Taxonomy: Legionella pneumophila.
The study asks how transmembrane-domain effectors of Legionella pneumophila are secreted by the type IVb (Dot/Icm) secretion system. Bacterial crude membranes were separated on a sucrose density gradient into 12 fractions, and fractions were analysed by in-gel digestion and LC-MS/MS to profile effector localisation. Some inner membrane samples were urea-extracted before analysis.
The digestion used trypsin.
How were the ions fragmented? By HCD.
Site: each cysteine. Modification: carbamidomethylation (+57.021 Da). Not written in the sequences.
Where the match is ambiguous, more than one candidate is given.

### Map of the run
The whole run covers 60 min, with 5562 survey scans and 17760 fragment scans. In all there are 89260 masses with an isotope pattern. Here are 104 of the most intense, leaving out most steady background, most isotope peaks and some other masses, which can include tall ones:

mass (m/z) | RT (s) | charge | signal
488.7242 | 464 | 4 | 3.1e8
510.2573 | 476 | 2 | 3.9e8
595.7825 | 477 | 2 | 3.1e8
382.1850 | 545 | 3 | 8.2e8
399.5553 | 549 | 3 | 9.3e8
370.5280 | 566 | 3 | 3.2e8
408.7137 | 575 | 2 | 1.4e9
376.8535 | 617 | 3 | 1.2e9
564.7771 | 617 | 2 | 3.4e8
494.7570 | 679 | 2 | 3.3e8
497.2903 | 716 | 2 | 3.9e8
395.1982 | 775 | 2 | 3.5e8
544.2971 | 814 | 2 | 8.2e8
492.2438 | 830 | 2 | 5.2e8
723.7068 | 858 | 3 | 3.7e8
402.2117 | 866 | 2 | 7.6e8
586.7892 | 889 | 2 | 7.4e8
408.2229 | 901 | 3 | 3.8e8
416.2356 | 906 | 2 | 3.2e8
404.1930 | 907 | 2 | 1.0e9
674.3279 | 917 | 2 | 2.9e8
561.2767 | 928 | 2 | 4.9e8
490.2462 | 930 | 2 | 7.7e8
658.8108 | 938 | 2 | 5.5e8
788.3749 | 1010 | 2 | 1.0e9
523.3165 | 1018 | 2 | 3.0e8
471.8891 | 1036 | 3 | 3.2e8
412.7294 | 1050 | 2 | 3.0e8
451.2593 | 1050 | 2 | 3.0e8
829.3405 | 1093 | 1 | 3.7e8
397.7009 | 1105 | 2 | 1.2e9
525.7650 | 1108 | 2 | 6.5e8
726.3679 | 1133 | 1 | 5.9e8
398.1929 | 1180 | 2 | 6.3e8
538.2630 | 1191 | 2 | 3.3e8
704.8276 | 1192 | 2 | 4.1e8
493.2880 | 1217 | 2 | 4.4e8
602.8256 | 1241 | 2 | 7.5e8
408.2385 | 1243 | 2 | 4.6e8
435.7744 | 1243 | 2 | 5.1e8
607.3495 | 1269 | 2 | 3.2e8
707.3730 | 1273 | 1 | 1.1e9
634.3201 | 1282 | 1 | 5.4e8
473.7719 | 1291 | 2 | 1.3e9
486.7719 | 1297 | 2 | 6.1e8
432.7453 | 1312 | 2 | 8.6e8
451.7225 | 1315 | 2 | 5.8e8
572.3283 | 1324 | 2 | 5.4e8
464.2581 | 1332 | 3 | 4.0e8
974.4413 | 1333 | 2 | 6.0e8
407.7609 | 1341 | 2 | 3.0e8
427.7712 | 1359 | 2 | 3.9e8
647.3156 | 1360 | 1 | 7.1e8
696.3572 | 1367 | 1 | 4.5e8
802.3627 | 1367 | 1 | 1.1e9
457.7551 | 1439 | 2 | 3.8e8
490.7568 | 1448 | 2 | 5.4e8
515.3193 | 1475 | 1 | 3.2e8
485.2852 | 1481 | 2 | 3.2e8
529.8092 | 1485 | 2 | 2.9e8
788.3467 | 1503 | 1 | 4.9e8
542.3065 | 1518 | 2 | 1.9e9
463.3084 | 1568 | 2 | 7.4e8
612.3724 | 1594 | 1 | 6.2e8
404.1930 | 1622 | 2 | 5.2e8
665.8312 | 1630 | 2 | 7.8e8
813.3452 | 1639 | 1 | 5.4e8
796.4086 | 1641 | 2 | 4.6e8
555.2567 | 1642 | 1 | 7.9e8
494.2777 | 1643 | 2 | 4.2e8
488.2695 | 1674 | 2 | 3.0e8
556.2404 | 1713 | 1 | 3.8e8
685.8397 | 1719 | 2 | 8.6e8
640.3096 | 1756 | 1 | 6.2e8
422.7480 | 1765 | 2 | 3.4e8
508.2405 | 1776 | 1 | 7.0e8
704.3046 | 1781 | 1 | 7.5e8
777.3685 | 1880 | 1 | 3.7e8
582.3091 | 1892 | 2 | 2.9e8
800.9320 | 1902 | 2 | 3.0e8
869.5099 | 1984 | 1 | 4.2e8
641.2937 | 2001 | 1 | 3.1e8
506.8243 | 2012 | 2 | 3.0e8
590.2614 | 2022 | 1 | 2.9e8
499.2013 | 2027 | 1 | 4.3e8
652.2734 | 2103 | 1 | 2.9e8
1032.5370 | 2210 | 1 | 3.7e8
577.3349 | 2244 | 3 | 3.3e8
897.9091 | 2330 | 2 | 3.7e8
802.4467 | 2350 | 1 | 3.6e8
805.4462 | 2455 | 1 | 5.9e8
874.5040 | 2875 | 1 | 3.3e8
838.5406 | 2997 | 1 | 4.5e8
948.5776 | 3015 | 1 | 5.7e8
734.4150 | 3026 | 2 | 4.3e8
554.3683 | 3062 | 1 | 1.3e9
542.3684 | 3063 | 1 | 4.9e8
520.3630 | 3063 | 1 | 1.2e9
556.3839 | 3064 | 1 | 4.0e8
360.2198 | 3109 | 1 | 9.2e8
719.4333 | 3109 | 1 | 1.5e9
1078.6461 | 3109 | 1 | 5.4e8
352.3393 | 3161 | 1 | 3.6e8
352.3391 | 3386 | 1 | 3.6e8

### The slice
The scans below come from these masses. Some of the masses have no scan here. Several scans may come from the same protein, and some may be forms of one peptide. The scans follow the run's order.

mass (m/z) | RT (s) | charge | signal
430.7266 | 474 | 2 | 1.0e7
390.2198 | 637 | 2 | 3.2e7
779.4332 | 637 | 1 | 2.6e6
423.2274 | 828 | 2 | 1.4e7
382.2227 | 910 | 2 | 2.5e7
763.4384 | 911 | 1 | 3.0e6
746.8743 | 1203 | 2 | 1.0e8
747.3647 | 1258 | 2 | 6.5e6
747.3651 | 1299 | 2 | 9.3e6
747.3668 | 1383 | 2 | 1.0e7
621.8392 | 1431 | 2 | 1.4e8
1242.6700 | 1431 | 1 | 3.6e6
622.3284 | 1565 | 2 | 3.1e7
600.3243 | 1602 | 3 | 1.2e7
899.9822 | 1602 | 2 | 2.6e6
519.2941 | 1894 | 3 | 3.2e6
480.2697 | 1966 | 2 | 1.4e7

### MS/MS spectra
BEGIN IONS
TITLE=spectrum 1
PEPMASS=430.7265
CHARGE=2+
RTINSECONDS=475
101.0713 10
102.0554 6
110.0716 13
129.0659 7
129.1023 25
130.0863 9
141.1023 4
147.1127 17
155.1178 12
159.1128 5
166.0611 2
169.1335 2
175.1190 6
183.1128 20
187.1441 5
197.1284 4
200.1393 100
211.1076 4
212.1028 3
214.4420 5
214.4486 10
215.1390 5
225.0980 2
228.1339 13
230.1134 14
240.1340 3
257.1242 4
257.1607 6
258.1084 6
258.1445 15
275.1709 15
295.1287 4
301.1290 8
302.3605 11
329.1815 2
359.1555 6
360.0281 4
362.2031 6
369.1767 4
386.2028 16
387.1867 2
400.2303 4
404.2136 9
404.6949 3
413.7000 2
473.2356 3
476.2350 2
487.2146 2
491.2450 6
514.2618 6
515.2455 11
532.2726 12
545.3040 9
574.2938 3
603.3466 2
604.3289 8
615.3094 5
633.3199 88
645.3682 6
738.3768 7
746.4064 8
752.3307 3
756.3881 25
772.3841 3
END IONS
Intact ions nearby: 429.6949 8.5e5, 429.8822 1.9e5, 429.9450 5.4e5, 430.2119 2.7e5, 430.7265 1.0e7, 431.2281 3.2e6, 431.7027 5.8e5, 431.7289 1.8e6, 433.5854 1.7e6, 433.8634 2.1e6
ID: NLTQEQK
Conf.: very strong
From: Uncharacterized protein (JBJ86_13300, A0A130M4J2)
Identified fragments:
mz,ion
101.07,imm(Q)
102.06,imm(E)
129.10,y1-H2O+
130.09,y1-NH3+
147.11,y1+
187.14,int(LT-CO)
197.13,int(LT-H2O)
200.14,a2+
211.11,b2-NH3+
212.10,int(TQ-H2O)
215.14,int(LT)
228.13,b2+
230.11,int(TQ)
257.16,y2-H2O+
258.11,int(QE)
258.14,y2-NH3+
275.17,y2+
329.18,b3+
359.16,int(TQE)
386.20,y3-H2O+
387.19,y3-NH3+
404.21,y3+
487.21,int(TQEQ)
514.26,y4-H2O+
515.25,y4-NH3+
532.27,y4+
615.31,y5-H2O+
633.32,y5+
746.41,y6+

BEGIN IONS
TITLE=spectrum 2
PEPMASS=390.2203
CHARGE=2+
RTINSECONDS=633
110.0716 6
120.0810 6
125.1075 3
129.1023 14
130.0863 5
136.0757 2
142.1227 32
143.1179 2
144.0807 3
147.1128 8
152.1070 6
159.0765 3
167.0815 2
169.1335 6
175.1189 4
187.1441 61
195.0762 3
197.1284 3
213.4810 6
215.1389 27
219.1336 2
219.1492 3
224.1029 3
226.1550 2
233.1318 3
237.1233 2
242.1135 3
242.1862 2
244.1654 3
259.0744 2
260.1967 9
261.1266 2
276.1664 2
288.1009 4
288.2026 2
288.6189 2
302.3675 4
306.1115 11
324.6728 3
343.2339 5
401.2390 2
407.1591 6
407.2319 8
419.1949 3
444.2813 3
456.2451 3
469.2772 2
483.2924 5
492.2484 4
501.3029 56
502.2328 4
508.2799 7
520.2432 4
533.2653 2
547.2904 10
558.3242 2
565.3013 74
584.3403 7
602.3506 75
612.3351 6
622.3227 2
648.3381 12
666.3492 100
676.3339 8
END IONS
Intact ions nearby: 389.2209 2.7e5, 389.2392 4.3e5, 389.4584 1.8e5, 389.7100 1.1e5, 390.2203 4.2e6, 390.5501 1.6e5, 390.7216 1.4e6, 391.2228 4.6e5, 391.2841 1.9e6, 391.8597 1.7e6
ID: ITGTM(+15.99)LK
Conf.: very strong
From: Uncharacterized protein (JBJ86_13300, A0A130M4J2)
Identified fragments:
mz,ion
129.10,y1-H2O+
130.09,y1-NH3+
147.11,y1+
159.08,int(TG)
187.14,a2+
197.13,b2-H2O+
215.14,b2+
233.13,int(M(+15.99)L-CO)
242.19,y2-H2O+
244.17,a3+
260.20,y2+
261.13,int(M(+15.99)L)
288.10,int(GTM(+15.99)-H2O)
306.11,int(GTM(+15.99))
324.67,y6-H2O++
343.23,y3-CH4SO+
407.16,int(TGTM(+15.99))
407.23,y3+
419.19,int(GTM(+15.99)L)
444.28,y4-CH4SO+
456.25,b5-CH4SO+
492.25,a5+
501.30,y5-CH4SO+
502.23,b5-H2O+
508.28,y4+
520.24,b5+
547.29,y5-H2O+
565.30,y5+
602.35,y6-CH4SO+
648.34,y6-H2O+
666.35,y6+

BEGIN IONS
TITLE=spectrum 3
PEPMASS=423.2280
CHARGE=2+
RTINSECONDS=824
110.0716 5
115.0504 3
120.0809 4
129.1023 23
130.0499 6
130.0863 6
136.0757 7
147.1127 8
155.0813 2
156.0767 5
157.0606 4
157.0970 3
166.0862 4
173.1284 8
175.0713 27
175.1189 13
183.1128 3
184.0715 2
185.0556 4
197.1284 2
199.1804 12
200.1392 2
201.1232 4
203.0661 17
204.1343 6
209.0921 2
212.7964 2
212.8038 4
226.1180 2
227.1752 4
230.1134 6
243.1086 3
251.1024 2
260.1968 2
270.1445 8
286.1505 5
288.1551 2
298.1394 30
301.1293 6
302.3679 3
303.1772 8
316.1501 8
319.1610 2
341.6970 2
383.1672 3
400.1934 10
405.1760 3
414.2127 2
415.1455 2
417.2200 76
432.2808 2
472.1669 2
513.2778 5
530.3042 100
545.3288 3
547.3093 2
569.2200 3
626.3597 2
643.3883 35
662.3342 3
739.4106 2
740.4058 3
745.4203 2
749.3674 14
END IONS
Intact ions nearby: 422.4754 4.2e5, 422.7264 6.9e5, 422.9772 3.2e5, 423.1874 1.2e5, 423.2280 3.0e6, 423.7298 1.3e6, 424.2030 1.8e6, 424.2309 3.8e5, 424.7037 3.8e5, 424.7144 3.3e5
ID: DSLINQR
Conf.: very strong
From: Uncharacterized protein (JBJ86_13300, A0A130M4J2)
Identified fragments:
mz,ion
173.13,int(SL-CO)
175.07,a2+
175.12,y1+
183.11,int(SL-H2O)
185.06,b2-H2O+
199.18,int(LI-CO)
201.12,int(SL)
203.07,b2+
227.18,int(LI)
243.11,int(NQ)
286.15,y2-NH3+
288.16,a3+
298.14,b3-H2O+
303.18,y2+
316.15,b3+
400.19,y3-NH3+
417.22,y3+
513.28,y4-NH3+
530.30,y4+
626.36,y5-NH3+
643.39,y5+

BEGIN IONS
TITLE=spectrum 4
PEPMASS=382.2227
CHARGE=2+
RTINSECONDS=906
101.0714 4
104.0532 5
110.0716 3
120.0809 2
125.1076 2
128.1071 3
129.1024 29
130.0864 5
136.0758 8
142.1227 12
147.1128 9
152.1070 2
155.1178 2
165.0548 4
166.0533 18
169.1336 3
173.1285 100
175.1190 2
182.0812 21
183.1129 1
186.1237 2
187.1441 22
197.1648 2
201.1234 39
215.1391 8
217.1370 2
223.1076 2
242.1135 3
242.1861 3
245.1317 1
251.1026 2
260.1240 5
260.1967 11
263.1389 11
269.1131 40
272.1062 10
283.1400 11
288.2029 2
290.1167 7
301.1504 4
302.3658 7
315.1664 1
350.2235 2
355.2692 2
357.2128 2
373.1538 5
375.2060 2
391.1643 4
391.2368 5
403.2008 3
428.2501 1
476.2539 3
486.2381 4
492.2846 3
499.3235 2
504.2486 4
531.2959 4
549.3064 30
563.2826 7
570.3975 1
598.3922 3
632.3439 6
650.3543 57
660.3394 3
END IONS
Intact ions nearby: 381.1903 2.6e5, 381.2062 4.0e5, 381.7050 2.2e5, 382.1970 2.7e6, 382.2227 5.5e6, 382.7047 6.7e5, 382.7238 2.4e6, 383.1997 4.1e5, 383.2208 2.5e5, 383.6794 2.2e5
Relative to scan 2, this peptide measures about 16.00 Da lighter. The peaks in common include scan 2's b2+, y1+ and y2+. Moved by the same mass: scan 2's b5+ to 504.25, y3+ to 391.24, y4+ to 492.28, y5+ to 549.31, y6+ to 650.35.
ID: ITGTMLK
Conf.: very strong
From: Uncharacterized protein (JBJ86_13300, A0A130M4J2)
Identified fragments:
mz,ion
104.05,imm(M)
129.10,y1-H2O+
130.09,y1-NH3+
147.11,y1+
187.14,a2+
215.14,b2+
242.11,int(TGT-H2O)
242.19,y2-H2O+
260.12,int(TGT)
260.20,y2+
272.11,int(GTM-H2O)
290.12,int(GTM)
391.16,int(TGTM)
391.24,y3+
403.20,int(GTML)
476.25,a5+
486.24,b5-H2O+
492.28,y4+
504.25,b5+
531.30,y5-H2O+
549.31,y5+
632.34,y6-H2O+
650.35,y6+

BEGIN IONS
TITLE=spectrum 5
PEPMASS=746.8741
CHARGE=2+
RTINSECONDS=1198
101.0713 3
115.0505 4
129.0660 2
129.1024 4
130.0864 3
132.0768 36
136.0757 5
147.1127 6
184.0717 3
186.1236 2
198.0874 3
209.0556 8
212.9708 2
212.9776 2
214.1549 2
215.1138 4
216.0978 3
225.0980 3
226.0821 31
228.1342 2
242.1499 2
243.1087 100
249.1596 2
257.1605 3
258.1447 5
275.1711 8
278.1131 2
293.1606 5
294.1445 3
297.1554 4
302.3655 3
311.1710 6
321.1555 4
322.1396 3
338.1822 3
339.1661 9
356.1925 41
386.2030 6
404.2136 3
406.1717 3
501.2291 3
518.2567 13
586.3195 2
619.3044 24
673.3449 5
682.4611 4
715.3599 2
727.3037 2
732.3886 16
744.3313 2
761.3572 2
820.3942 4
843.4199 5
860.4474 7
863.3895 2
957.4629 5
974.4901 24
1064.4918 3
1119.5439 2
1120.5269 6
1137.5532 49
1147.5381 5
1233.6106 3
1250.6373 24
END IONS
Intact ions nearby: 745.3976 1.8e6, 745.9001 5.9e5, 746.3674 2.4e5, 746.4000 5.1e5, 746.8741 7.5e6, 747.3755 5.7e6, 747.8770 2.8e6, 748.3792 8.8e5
ID: NQIYNQLTNEQK
Conf.: very strong
From: Uncharacterized protein (JBJ86_13300, A0A130M4J2)
Identified fragments:
mz,ion
101.07,imm(Q)
129.10,y1-H2O+
130.09,y1-NH3+
136.08,imm(Y)
147.11,y1+
198.09,int(TN-H2O)
214.15,int(QI-CO)
215.11,a2+
216.10,int(TN)
225.10,b2-H2O+
226.08,b2-NH3+
242.15,int(QI)
243.11,b2+
257.16,y2-H2O+
258.14,y2-NH3+
275.17,y2+
278.11,int(YN)
338.18,b3-H2O+
339.17,b3-NH3+
356.19,b3+
386.20,y3-H2O+
404.21,y3+
406.17,int(YNQ)
501.23,y4-NH3+
518.26,y4+
619.30,y5+
715.36,y6-NH3+
732.39,y6+
744.33,b6-NH3+
761.36,b6+
843.42,y7-NH3+
860.45,y7+
974.49,y8+
1119.54,y9-H2O+
1120.53,y9-NH3+
1137.55,y9+
1233.61,y10-NH3+
1250.64,y10+

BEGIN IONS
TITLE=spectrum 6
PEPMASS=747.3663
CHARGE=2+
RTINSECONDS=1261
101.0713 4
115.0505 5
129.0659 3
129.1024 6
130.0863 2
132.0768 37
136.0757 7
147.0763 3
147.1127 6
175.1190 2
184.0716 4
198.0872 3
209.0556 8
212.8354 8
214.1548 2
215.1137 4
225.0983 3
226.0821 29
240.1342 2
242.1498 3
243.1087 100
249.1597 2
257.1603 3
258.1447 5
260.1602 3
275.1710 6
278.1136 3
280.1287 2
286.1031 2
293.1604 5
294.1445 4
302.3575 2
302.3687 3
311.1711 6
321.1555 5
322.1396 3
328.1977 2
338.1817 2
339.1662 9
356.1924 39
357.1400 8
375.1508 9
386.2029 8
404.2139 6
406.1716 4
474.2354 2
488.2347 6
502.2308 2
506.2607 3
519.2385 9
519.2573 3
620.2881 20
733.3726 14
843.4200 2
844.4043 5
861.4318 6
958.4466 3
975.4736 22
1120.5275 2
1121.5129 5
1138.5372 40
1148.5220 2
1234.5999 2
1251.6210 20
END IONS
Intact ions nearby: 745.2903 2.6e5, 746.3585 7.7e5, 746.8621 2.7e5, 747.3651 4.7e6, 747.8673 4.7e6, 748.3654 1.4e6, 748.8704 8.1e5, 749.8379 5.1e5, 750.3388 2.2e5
Relative to scan 5, the neutral mass is about 0.98 Da heavier. The peaks in common include that scan's b2+, b3+, y1+, y2+ and y3+. Moved by the same mass: scan 5's y4+ to 519.24, y5+ to 620.29, y6+ to 733.37, y7+ to 861.43, y9+ to 1138.54.
ID: NQIYNQLTN(+0.98)EQK
Conf.: very strong
From: Uncharacterized protein (JBJ86_13300, A0A130M4J2)
Identified fragments:
mz,ion
101.07,imm(Q)
129.10,y1-H2O+
130.09,y1-NH3+
136.08,imm(Y)
147.11,y1+
214.15,int(QI-CO)
215.11,a2+
225.10,b2-H2O+
226.08,b2-NH3+
242.15,int(QI)
243.11,b2+
257.16,y2-H2O+
258.14,y2-NH3+
275.17,y2+
278.11,int(YN)
328.20,a3+
338.18,b3-H2O+
339.17,b3-NH3+
356.19,b3+
386.20,y3-H2O+
404.21,y3+
406.17,int(YNQ)
502.23,b4-NH3+
519.24,y4+
519.26,b4+
620.29,y5+
733.37,y6+
843.42,y7-H2O+
844.40,y7-NH3+
861.43,y7+
1120.53,y9-H2O+
1121.51,y9-NH3+
1138.54,y9+
1234.60,y10-NH3+
1251.62,y10+

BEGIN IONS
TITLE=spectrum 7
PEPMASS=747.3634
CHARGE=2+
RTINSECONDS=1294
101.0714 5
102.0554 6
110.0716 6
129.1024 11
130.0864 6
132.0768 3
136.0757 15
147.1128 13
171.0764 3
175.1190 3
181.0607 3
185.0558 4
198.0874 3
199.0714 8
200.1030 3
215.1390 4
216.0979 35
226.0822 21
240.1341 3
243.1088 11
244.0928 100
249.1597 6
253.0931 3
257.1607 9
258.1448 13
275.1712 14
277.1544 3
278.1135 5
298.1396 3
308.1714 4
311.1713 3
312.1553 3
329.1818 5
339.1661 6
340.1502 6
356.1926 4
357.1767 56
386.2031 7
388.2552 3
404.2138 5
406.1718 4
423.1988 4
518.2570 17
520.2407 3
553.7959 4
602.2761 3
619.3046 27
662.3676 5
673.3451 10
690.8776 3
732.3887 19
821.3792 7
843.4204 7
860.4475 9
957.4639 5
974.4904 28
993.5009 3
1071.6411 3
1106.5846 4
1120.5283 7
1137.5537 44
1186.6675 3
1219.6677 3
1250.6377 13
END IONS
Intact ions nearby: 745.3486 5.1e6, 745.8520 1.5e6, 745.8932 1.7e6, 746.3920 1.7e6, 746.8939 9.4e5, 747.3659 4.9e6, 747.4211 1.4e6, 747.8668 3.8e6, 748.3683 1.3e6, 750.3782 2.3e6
The same precursor as scan 6. A modification may sit on another residue here, which would move the fragments between the two sites. The peaks in common include scan 6's y1+, y2+ and y3+.
ID: N(+0.98)QIYNQLTNEQK
Conf.: weak
Lower-ranked matches: NQ(+0.98)IYNQLTNEQK [weak]
The doubt is over which residue is modified.
From: Uncharacterized protein (JBJ86_13300, A0A130M4J2)
Identified fragments (best match):
mz,ion
101.07,imm(Q)
102.06,imm(E)
129.10,y1-H2O+
130.09,y1-NH3+
136.08,imm(Y)
147.11,y1+
215.14,int(LT)
216.10,a2+
226.08,b2-H2O+
243.11,int(NQ)
244.09,b2+
249.16,int(IY-CO)
257.16,y2-H2O+
258.14,y2-NH3+
275.17,y2+
277.15,int(IY)
278.11,int(YN)
329.18,a3+
339.17,b3-H2O+
340.15,b3-NH3+
356.19,int(NQL)
357.18,b3+
386.20,y3-H2O+
404.21,y3+
406.17,int(YNQ)
518.26,y4+
520.24,b4+
602.28,y5-NH3+
619.30,y5+
732.39,y6+
843.42,y7-NH3+
860.45,y7+
957.46,y8-NH3+
974.49,y8+
1120.53,y9-NH3+
1137.55,y9+
1250.64,y10+

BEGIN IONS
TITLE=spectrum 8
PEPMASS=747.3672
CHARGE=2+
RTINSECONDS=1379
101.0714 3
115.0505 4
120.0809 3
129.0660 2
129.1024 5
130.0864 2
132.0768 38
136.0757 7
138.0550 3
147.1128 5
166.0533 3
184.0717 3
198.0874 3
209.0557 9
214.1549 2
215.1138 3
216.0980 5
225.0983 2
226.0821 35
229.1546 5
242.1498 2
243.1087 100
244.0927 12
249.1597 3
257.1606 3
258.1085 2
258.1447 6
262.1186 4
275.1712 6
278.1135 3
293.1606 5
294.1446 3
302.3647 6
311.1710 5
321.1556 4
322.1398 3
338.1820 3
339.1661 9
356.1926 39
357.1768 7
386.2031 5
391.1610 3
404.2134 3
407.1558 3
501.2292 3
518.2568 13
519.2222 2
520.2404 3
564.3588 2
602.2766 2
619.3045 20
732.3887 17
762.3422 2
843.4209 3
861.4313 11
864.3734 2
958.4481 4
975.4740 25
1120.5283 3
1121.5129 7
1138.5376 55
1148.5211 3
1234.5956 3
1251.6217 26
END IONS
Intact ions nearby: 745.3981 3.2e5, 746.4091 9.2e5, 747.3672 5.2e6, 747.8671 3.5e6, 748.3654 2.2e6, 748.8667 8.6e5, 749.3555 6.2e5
The same precursor as scan 6, but 2 min later. A modification may sit on another residue here, which would move the fragments between the two sites. Shared peaks include that scan's b2+, b3+, y1+, y2+, y3+, y7+, y9+ and y10+.
ID: NQIYNQ(+0.98)LTNEQK
Conf.: very strong
From: Uncharacterized protein (JBJ86_13300, A0A130M4J2)
Identified fragments:
mz,ion
101.07,imm(Q)
129.10,y1-H2O+
130.09,y1-NH3+
136.08,imm(Y)
147.11,y1+
198.09,int(TN-H2O)
214.15,int(QI-CO)
215.11,a2+
216.10,int(TN)
225.10,b2-H2O+
226.08,b2-NH3+
242.15,int(QI)
243.11,b2+
244.09,int(NQ(+0.98))
257.16,y2-H2O+
258.11,int(EQ)
258.14,y2-NH3+
275.17,y2+
278.11,int(YN)
338.18,b3-H2O+
339.17,b3-NH3+
356.19,b3+
357.18,int(NQ(+0.98)L)
386.20,y3-H2O+
404.21,y3+
407.16,int(YNQ(+0.98))
501.23,y4-NH3+
518.26,y4+
520.24,int(IYNQ(+0.98))
602.28,y5-NH3+
619.30,y5+
732.39,y6+
762.34,b6+
843.42,y7-H2O+
861.43,y7+
975.47,y8+
1120.53,y9-H2O+
1121.51,y9-NH3+
1138.54,y9+
1234.60,y10-NH3+
1251.62,y10+

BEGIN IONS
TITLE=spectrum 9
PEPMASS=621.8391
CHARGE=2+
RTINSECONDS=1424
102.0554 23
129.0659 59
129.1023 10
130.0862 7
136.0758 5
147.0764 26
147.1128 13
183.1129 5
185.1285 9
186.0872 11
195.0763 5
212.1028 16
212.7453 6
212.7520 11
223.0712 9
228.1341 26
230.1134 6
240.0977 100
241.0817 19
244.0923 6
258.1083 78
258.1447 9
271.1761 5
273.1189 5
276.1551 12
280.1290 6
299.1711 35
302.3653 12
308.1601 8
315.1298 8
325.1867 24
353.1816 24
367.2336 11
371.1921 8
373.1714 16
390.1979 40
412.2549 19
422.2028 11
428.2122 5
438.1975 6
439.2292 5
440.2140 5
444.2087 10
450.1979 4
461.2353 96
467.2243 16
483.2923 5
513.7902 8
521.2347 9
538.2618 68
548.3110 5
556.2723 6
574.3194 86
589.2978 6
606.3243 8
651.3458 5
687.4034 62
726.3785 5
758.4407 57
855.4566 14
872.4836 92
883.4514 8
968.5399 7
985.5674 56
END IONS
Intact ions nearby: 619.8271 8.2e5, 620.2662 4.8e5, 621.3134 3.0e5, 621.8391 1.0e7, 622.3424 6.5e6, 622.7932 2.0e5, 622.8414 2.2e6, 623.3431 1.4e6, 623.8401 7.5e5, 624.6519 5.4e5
ID: EQINALIANEK
Conf.: very strong
From: Uncharacterized protein (JBJ86_13300, A0A130M4J2)
Identified fragments:
mz,ion
102.06,a1+
129.10,y1-H2O+
130.09,y1-NH3+
147.11,y1+
185.13,int(AL)
186.09,int(NA)
228.13,int(IN)
230.11,a2+
240.10,b2-H2O+
241.08,b2-NH3+
244.09,int(NE)
258.11,b2+
258.14,y2-H2O+
276.16,y2+
299.17,int(INA)
315.13,int(ANE)
353.18,b3-H2O+
371.19,b3+
373.17,y3-NH3+
390.20,y3+
412.25,int(INAL)
428.21,int(IANE)
444.21,y4-NH3+
461.24,y4+
467.22,b4-H2O+
538.26,b5-H2O+
548.31,y10-H2O++
556.27,b5+
574.32,y5+
651.35,b6-H2O+
687.40,y6+
758.44,y7+
855.46,y8-NH3+
872.48,y8+
968.54,y9-NH3+
985.57,y9+

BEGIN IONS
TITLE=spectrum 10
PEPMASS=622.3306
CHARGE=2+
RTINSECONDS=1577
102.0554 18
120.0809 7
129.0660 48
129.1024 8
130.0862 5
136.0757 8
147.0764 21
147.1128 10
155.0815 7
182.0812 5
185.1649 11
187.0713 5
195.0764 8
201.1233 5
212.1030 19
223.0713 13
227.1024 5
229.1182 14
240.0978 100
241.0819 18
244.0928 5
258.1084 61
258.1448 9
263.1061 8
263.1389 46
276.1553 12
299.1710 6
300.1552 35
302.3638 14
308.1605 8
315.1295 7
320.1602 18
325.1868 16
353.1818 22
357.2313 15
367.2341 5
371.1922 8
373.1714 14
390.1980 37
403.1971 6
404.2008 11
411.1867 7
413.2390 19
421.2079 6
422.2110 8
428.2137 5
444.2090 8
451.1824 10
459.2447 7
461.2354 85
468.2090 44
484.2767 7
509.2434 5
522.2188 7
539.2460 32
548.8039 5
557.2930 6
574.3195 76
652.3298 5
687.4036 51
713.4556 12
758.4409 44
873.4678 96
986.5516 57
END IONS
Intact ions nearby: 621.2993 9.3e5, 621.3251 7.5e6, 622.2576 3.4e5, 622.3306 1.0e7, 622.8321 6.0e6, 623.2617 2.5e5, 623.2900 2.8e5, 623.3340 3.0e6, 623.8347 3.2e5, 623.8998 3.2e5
Compared with scan 9, the neutral mass is about 0.98 Da heavier. Recurring here: scan 9's b3+, y1+, y2+, y3+, y4+, y5+, y6+ and y7+. Shifted by that mass: that scan's y8+ to 873.47, y9+ to 986.55.
ID: EQIN(+0.98)ALIANEK
Conf.: very strong
From: Uncharacterized protein (JBJ86_13300, A0A130M4J2)
Identified fragments:
mz,ion
102.06,a1+
129.10,y1-H2O+
130.09,y1-NH3+
147.11,y1+
187.07,int(N(+0.98)A)
201.12,int(IN(+0.98)-CO)
229.12,int(IN(+0.98))
240.10,b2-H2O+
241.08,b2-NH3+
244.09,int(NE)
258.11,b2+
258.14,y2-H2O+
276.16,y2+
299.17,int(IAN)
300.16,int(IN(+0.98)A)
315.13,int(ANE)
353.18,b3-H2O+
371.19,b3+
373.17,y3-NH3+
390.20,y3+
413.24,int(IN(+0.98)AL)
428.21,int(QIN(+0.98)A)
444.21,y4-NH3+
461.24,y4+
468.21,b4-H2O+
539.25,b5-H2O+
548.80,y10-H2O++
557.29,y5-NH3+
574.32,y5+
652.33,b6-H2O+
687.40,y6+
758.44,y7+
873.47,y8+
986.55,y9+

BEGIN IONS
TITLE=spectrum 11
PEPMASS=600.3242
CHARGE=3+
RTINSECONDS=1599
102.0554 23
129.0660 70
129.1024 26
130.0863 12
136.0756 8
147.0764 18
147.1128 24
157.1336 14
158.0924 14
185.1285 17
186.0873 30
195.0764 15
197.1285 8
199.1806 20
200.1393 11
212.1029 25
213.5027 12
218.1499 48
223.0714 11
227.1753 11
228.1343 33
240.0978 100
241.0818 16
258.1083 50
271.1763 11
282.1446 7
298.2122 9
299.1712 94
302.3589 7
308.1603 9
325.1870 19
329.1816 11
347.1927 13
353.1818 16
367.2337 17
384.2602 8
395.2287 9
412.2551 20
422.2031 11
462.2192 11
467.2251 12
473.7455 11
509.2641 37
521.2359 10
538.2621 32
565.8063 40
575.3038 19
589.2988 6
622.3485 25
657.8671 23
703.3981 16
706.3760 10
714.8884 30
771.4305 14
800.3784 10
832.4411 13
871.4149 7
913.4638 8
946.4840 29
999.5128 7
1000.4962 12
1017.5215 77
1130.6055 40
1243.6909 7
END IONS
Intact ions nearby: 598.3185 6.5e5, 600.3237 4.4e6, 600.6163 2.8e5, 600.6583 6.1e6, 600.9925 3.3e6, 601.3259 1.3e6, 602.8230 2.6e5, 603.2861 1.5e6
Compared with scan 9, this peptide measures about 556.29 Da heavier. The peaks in common include that scan's b2+ and y1+. Shifted by that mass: scan 9's y2+ to 832.44 (y7+ here), y3+ to 946.48 (y8+ here), y4+ to 1017.52 (y9+ here), y5+ to 1130.61 (y10+ here), y6+ to 1243.69 (y11+ here).
ID: EQINALIANEKLDEAK
Conf.: very strong
From: Uncharacterized protein (JBJ86_13300, A0A130M4J2)
Identified fragments:
mz,ion
102.06,a1+
129.10,y1-H2O+
130.09,y1-NH3+
147.11,y1+
157.13,int(AL-CO)
158.09,int(NA-CO)
185.13,int(AL)
186.09,int(NA)
199.18,int(LI-CO)
200.14,y2-H2O+
218.15,y2+
227.18,int(LI)
228.13,int(IN)
240.10,b2-H2O+
241.08,b2-NH3+
258.11,b2+
298.21,int(ALI)
299.17,int(INA)
329.18,y3-H2O+
347.19,y3+
353.18,b3-H2O+
412.26,int(INAL)
462.22,y4+
467.23,b4-H2O+
473.75,y8++
509.26,y9++
538.26,b5-H2O+
565.81,y10++
575.30,y5+
622.35,y11++
657.87,y12++
703.40,y6+
706.38,y13-NH3++
714.89,y13++
771.43,y14++
832.44,y7+
946.48,y8+
999.51,y9-H2O+
1000.50,y9-NH3+
1017.52,y9+
1130.61,y10+
1243.69,y11+

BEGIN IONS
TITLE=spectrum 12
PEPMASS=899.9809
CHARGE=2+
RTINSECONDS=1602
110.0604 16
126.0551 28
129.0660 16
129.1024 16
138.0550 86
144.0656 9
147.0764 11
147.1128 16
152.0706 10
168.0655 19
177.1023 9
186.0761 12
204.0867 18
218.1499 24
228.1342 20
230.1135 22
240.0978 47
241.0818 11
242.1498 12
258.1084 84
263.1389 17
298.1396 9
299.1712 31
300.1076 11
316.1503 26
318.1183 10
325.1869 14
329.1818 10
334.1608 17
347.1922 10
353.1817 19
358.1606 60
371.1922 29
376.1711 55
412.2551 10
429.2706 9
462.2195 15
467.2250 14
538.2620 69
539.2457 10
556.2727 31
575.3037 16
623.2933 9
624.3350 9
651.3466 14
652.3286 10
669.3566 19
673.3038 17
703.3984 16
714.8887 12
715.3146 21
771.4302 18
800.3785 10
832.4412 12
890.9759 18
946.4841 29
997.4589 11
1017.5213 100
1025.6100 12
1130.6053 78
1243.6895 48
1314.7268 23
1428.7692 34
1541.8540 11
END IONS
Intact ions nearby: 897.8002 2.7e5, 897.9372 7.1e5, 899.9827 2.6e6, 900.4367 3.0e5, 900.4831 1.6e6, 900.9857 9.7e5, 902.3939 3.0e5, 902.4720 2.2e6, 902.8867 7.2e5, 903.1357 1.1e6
The same neutral mass as scan 11, at another charge and at about the same time. Recurring here: that scan's y6+, y7+, y8+, y9+, y10+, y11+, y13++ and y14++.
ID: EQINALIANEKLDEAK
Conf.: very strong
From: Uncharacterized protein (JBJ86_13300, A0A130M4J2)
Identified fragments:
mz,ion
129.10,y1-H2O+
147.11,y1+
218.15,y2+
228.13,int(IN)
230.11,a2+
240.10,b2-H2O+
241.08,b2-NH3+
242.15,int(QI)
258.11,b2+
299.17,int(INA)
329.18,y3-H2O+
347.19,y3+
353.18,b3-H2O+
358.16,int(LDE)
371.19,b3+
412.26,int(INAL)
462.22,y4+
467.23,b4-H2O+
538.26,b5-H2O+
539.25,b5-NH3+
556.27,b5+
575.30,y5+
651.35,b6-H2O+
652.33,b6-NH3+
669.36,b6+
703.40,y6+
714.89,y13++
771.43,y14++
832.44,y7+
890.98,p-H2O++
946.48,y8+
1017.52,y9+
1130.61,y10+
1243.69,y11+
1314.73,y12+
1428.77,y13+
1541.85,y14+

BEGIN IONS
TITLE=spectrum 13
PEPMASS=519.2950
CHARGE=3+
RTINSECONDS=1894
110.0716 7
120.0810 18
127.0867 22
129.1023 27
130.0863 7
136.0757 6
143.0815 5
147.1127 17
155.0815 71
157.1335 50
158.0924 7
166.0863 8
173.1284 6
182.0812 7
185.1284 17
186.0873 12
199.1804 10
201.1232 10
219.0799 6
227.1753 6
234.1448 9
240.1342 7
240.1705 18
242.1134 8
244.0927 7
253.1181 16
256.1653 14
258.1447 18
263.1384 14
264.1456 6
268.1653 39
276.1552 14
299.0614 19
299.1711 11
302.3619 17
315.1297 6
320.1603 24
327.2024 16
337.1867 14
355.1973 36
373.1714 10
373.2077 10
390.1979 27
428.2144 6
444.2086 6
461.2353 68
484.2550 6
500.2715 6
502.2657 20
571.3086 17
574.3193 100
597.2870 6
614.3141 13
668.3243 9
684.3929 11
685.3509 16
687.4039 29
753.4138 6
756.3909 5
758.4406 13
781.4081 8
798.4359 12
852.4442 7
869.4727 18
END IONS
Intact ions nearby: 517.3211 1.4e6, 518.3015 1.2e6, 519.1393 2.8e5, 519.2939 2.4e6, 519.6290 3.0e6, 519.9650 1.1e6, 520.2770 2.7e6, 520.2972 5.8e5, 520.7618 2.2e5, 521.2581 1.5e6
Relative to scan 10, the neutral mass is about 312.22 Da heavier. Shared peaks include scan 10's y1+, y2+, y3+, y4+, y5+, y6+ and y7+.
ID: AIKEQ(+0.98)INALIANEK
Conf.: strong
From: Uncharacterized protein (JBJ86_13300, A0A130M4J2)
Identified fragments:
mz,ion
129.10,y1-H2O+
130.09,y1-NH3+
147.11,y1+
157.13,a2+
158.09,int(NA-CO)
185.13,b2+
186.09,int(NA)
199.18,int(LI-CO)
227.18,int(LI)
244.09,int(NE)
258.14,y2-H2O+
276.16,y2+
299.17,int(INA)
315.13,int(ANE)
373.17,y3-NH3+
390.20,y3+
428.21,int(Q(+0.98)INA)
444.21,y4-NH3+
461.24,y4+
500.27,int(IKEQ(+0.98))
571.31,b5+
574.32,y5+
684.39,b6+
687.40,y6+
758.44,y7+
781.41,b7-NH3+
798.44,b7+
852.44,b8-NH3+
869.47,b8+

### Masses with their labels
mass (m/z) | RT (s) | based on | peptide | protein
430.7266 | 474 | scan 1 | NLTQEQK | Uncharacterized protein (A0A130M4J2)
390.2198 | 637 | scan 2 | ITGTM(+15.99)LK | Uncharacterized protein (A0A130M4J2)
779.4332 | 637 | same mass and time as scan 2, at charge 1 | ITGTM(+15.99)LK | Uncharacterized protein (A0A130M4J2)
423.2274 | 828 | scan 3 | DSLINQR | Uncharacterized protein (A0A130M4J2)
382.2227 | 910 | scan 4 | ITGTMLK | Uncharacterized protein (A0A130M4J2)
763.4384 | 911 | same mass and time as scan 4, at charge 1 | ITGTMLK | Uncharacterized protein (A0A130M4J2)
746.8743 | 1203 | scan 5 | NQIYNQLTNEQK | Uncharacterized protein (A0A130M4J2)
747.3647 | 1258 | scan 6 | NQIYNQLTN(+0.98)EQK | Uncharacterized protein (A0A130M4J2)
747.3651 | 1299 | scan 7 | N(+0.98)QIYNQLTNEQK (site uncertain) | Uncharacterized protein (A0A130M4J2)
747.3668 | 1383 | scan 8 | NQIYNQ(+0.98)LTNEQK | Uncharacterized protein (A0A130M4J2)
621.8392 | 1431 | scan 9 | EQINALIANEK | Uncharacterized protein (A0A130M4J2)
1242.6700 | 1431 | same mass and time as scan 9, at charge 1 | EQINALIANEK | Uncharacterized protein (A0A130M4J2)
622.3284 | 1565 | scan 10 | EQIN(+0.98)ALIANEK | Uncharacterized protein (A0A130M4J2)
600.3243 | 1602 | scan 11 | EQINALIANEKLDEAK | Uncharacterized protein (A0A130M4J2)
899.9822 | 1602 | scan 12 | EQINALIANEKLDEAK | Uncharacterized protein (A0A130M4J2)
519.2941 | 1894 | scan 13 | AIKEQ(+0.98)INALIANEK | Uncharacterized protein (A0A130M4J2)
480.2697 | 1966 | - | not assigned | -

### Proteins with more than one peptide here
- Scans 1, 2, 3, 4, 5, 6, 7, 8, 9, 10, 11, 12 and 13: 7 peptides of Uncharacterized protein (JBJ86_13300, A0A130M4J2). These scans cover residues 47-53, 76-94, 96-102, 105-111 and 118-129 of its 136 residues.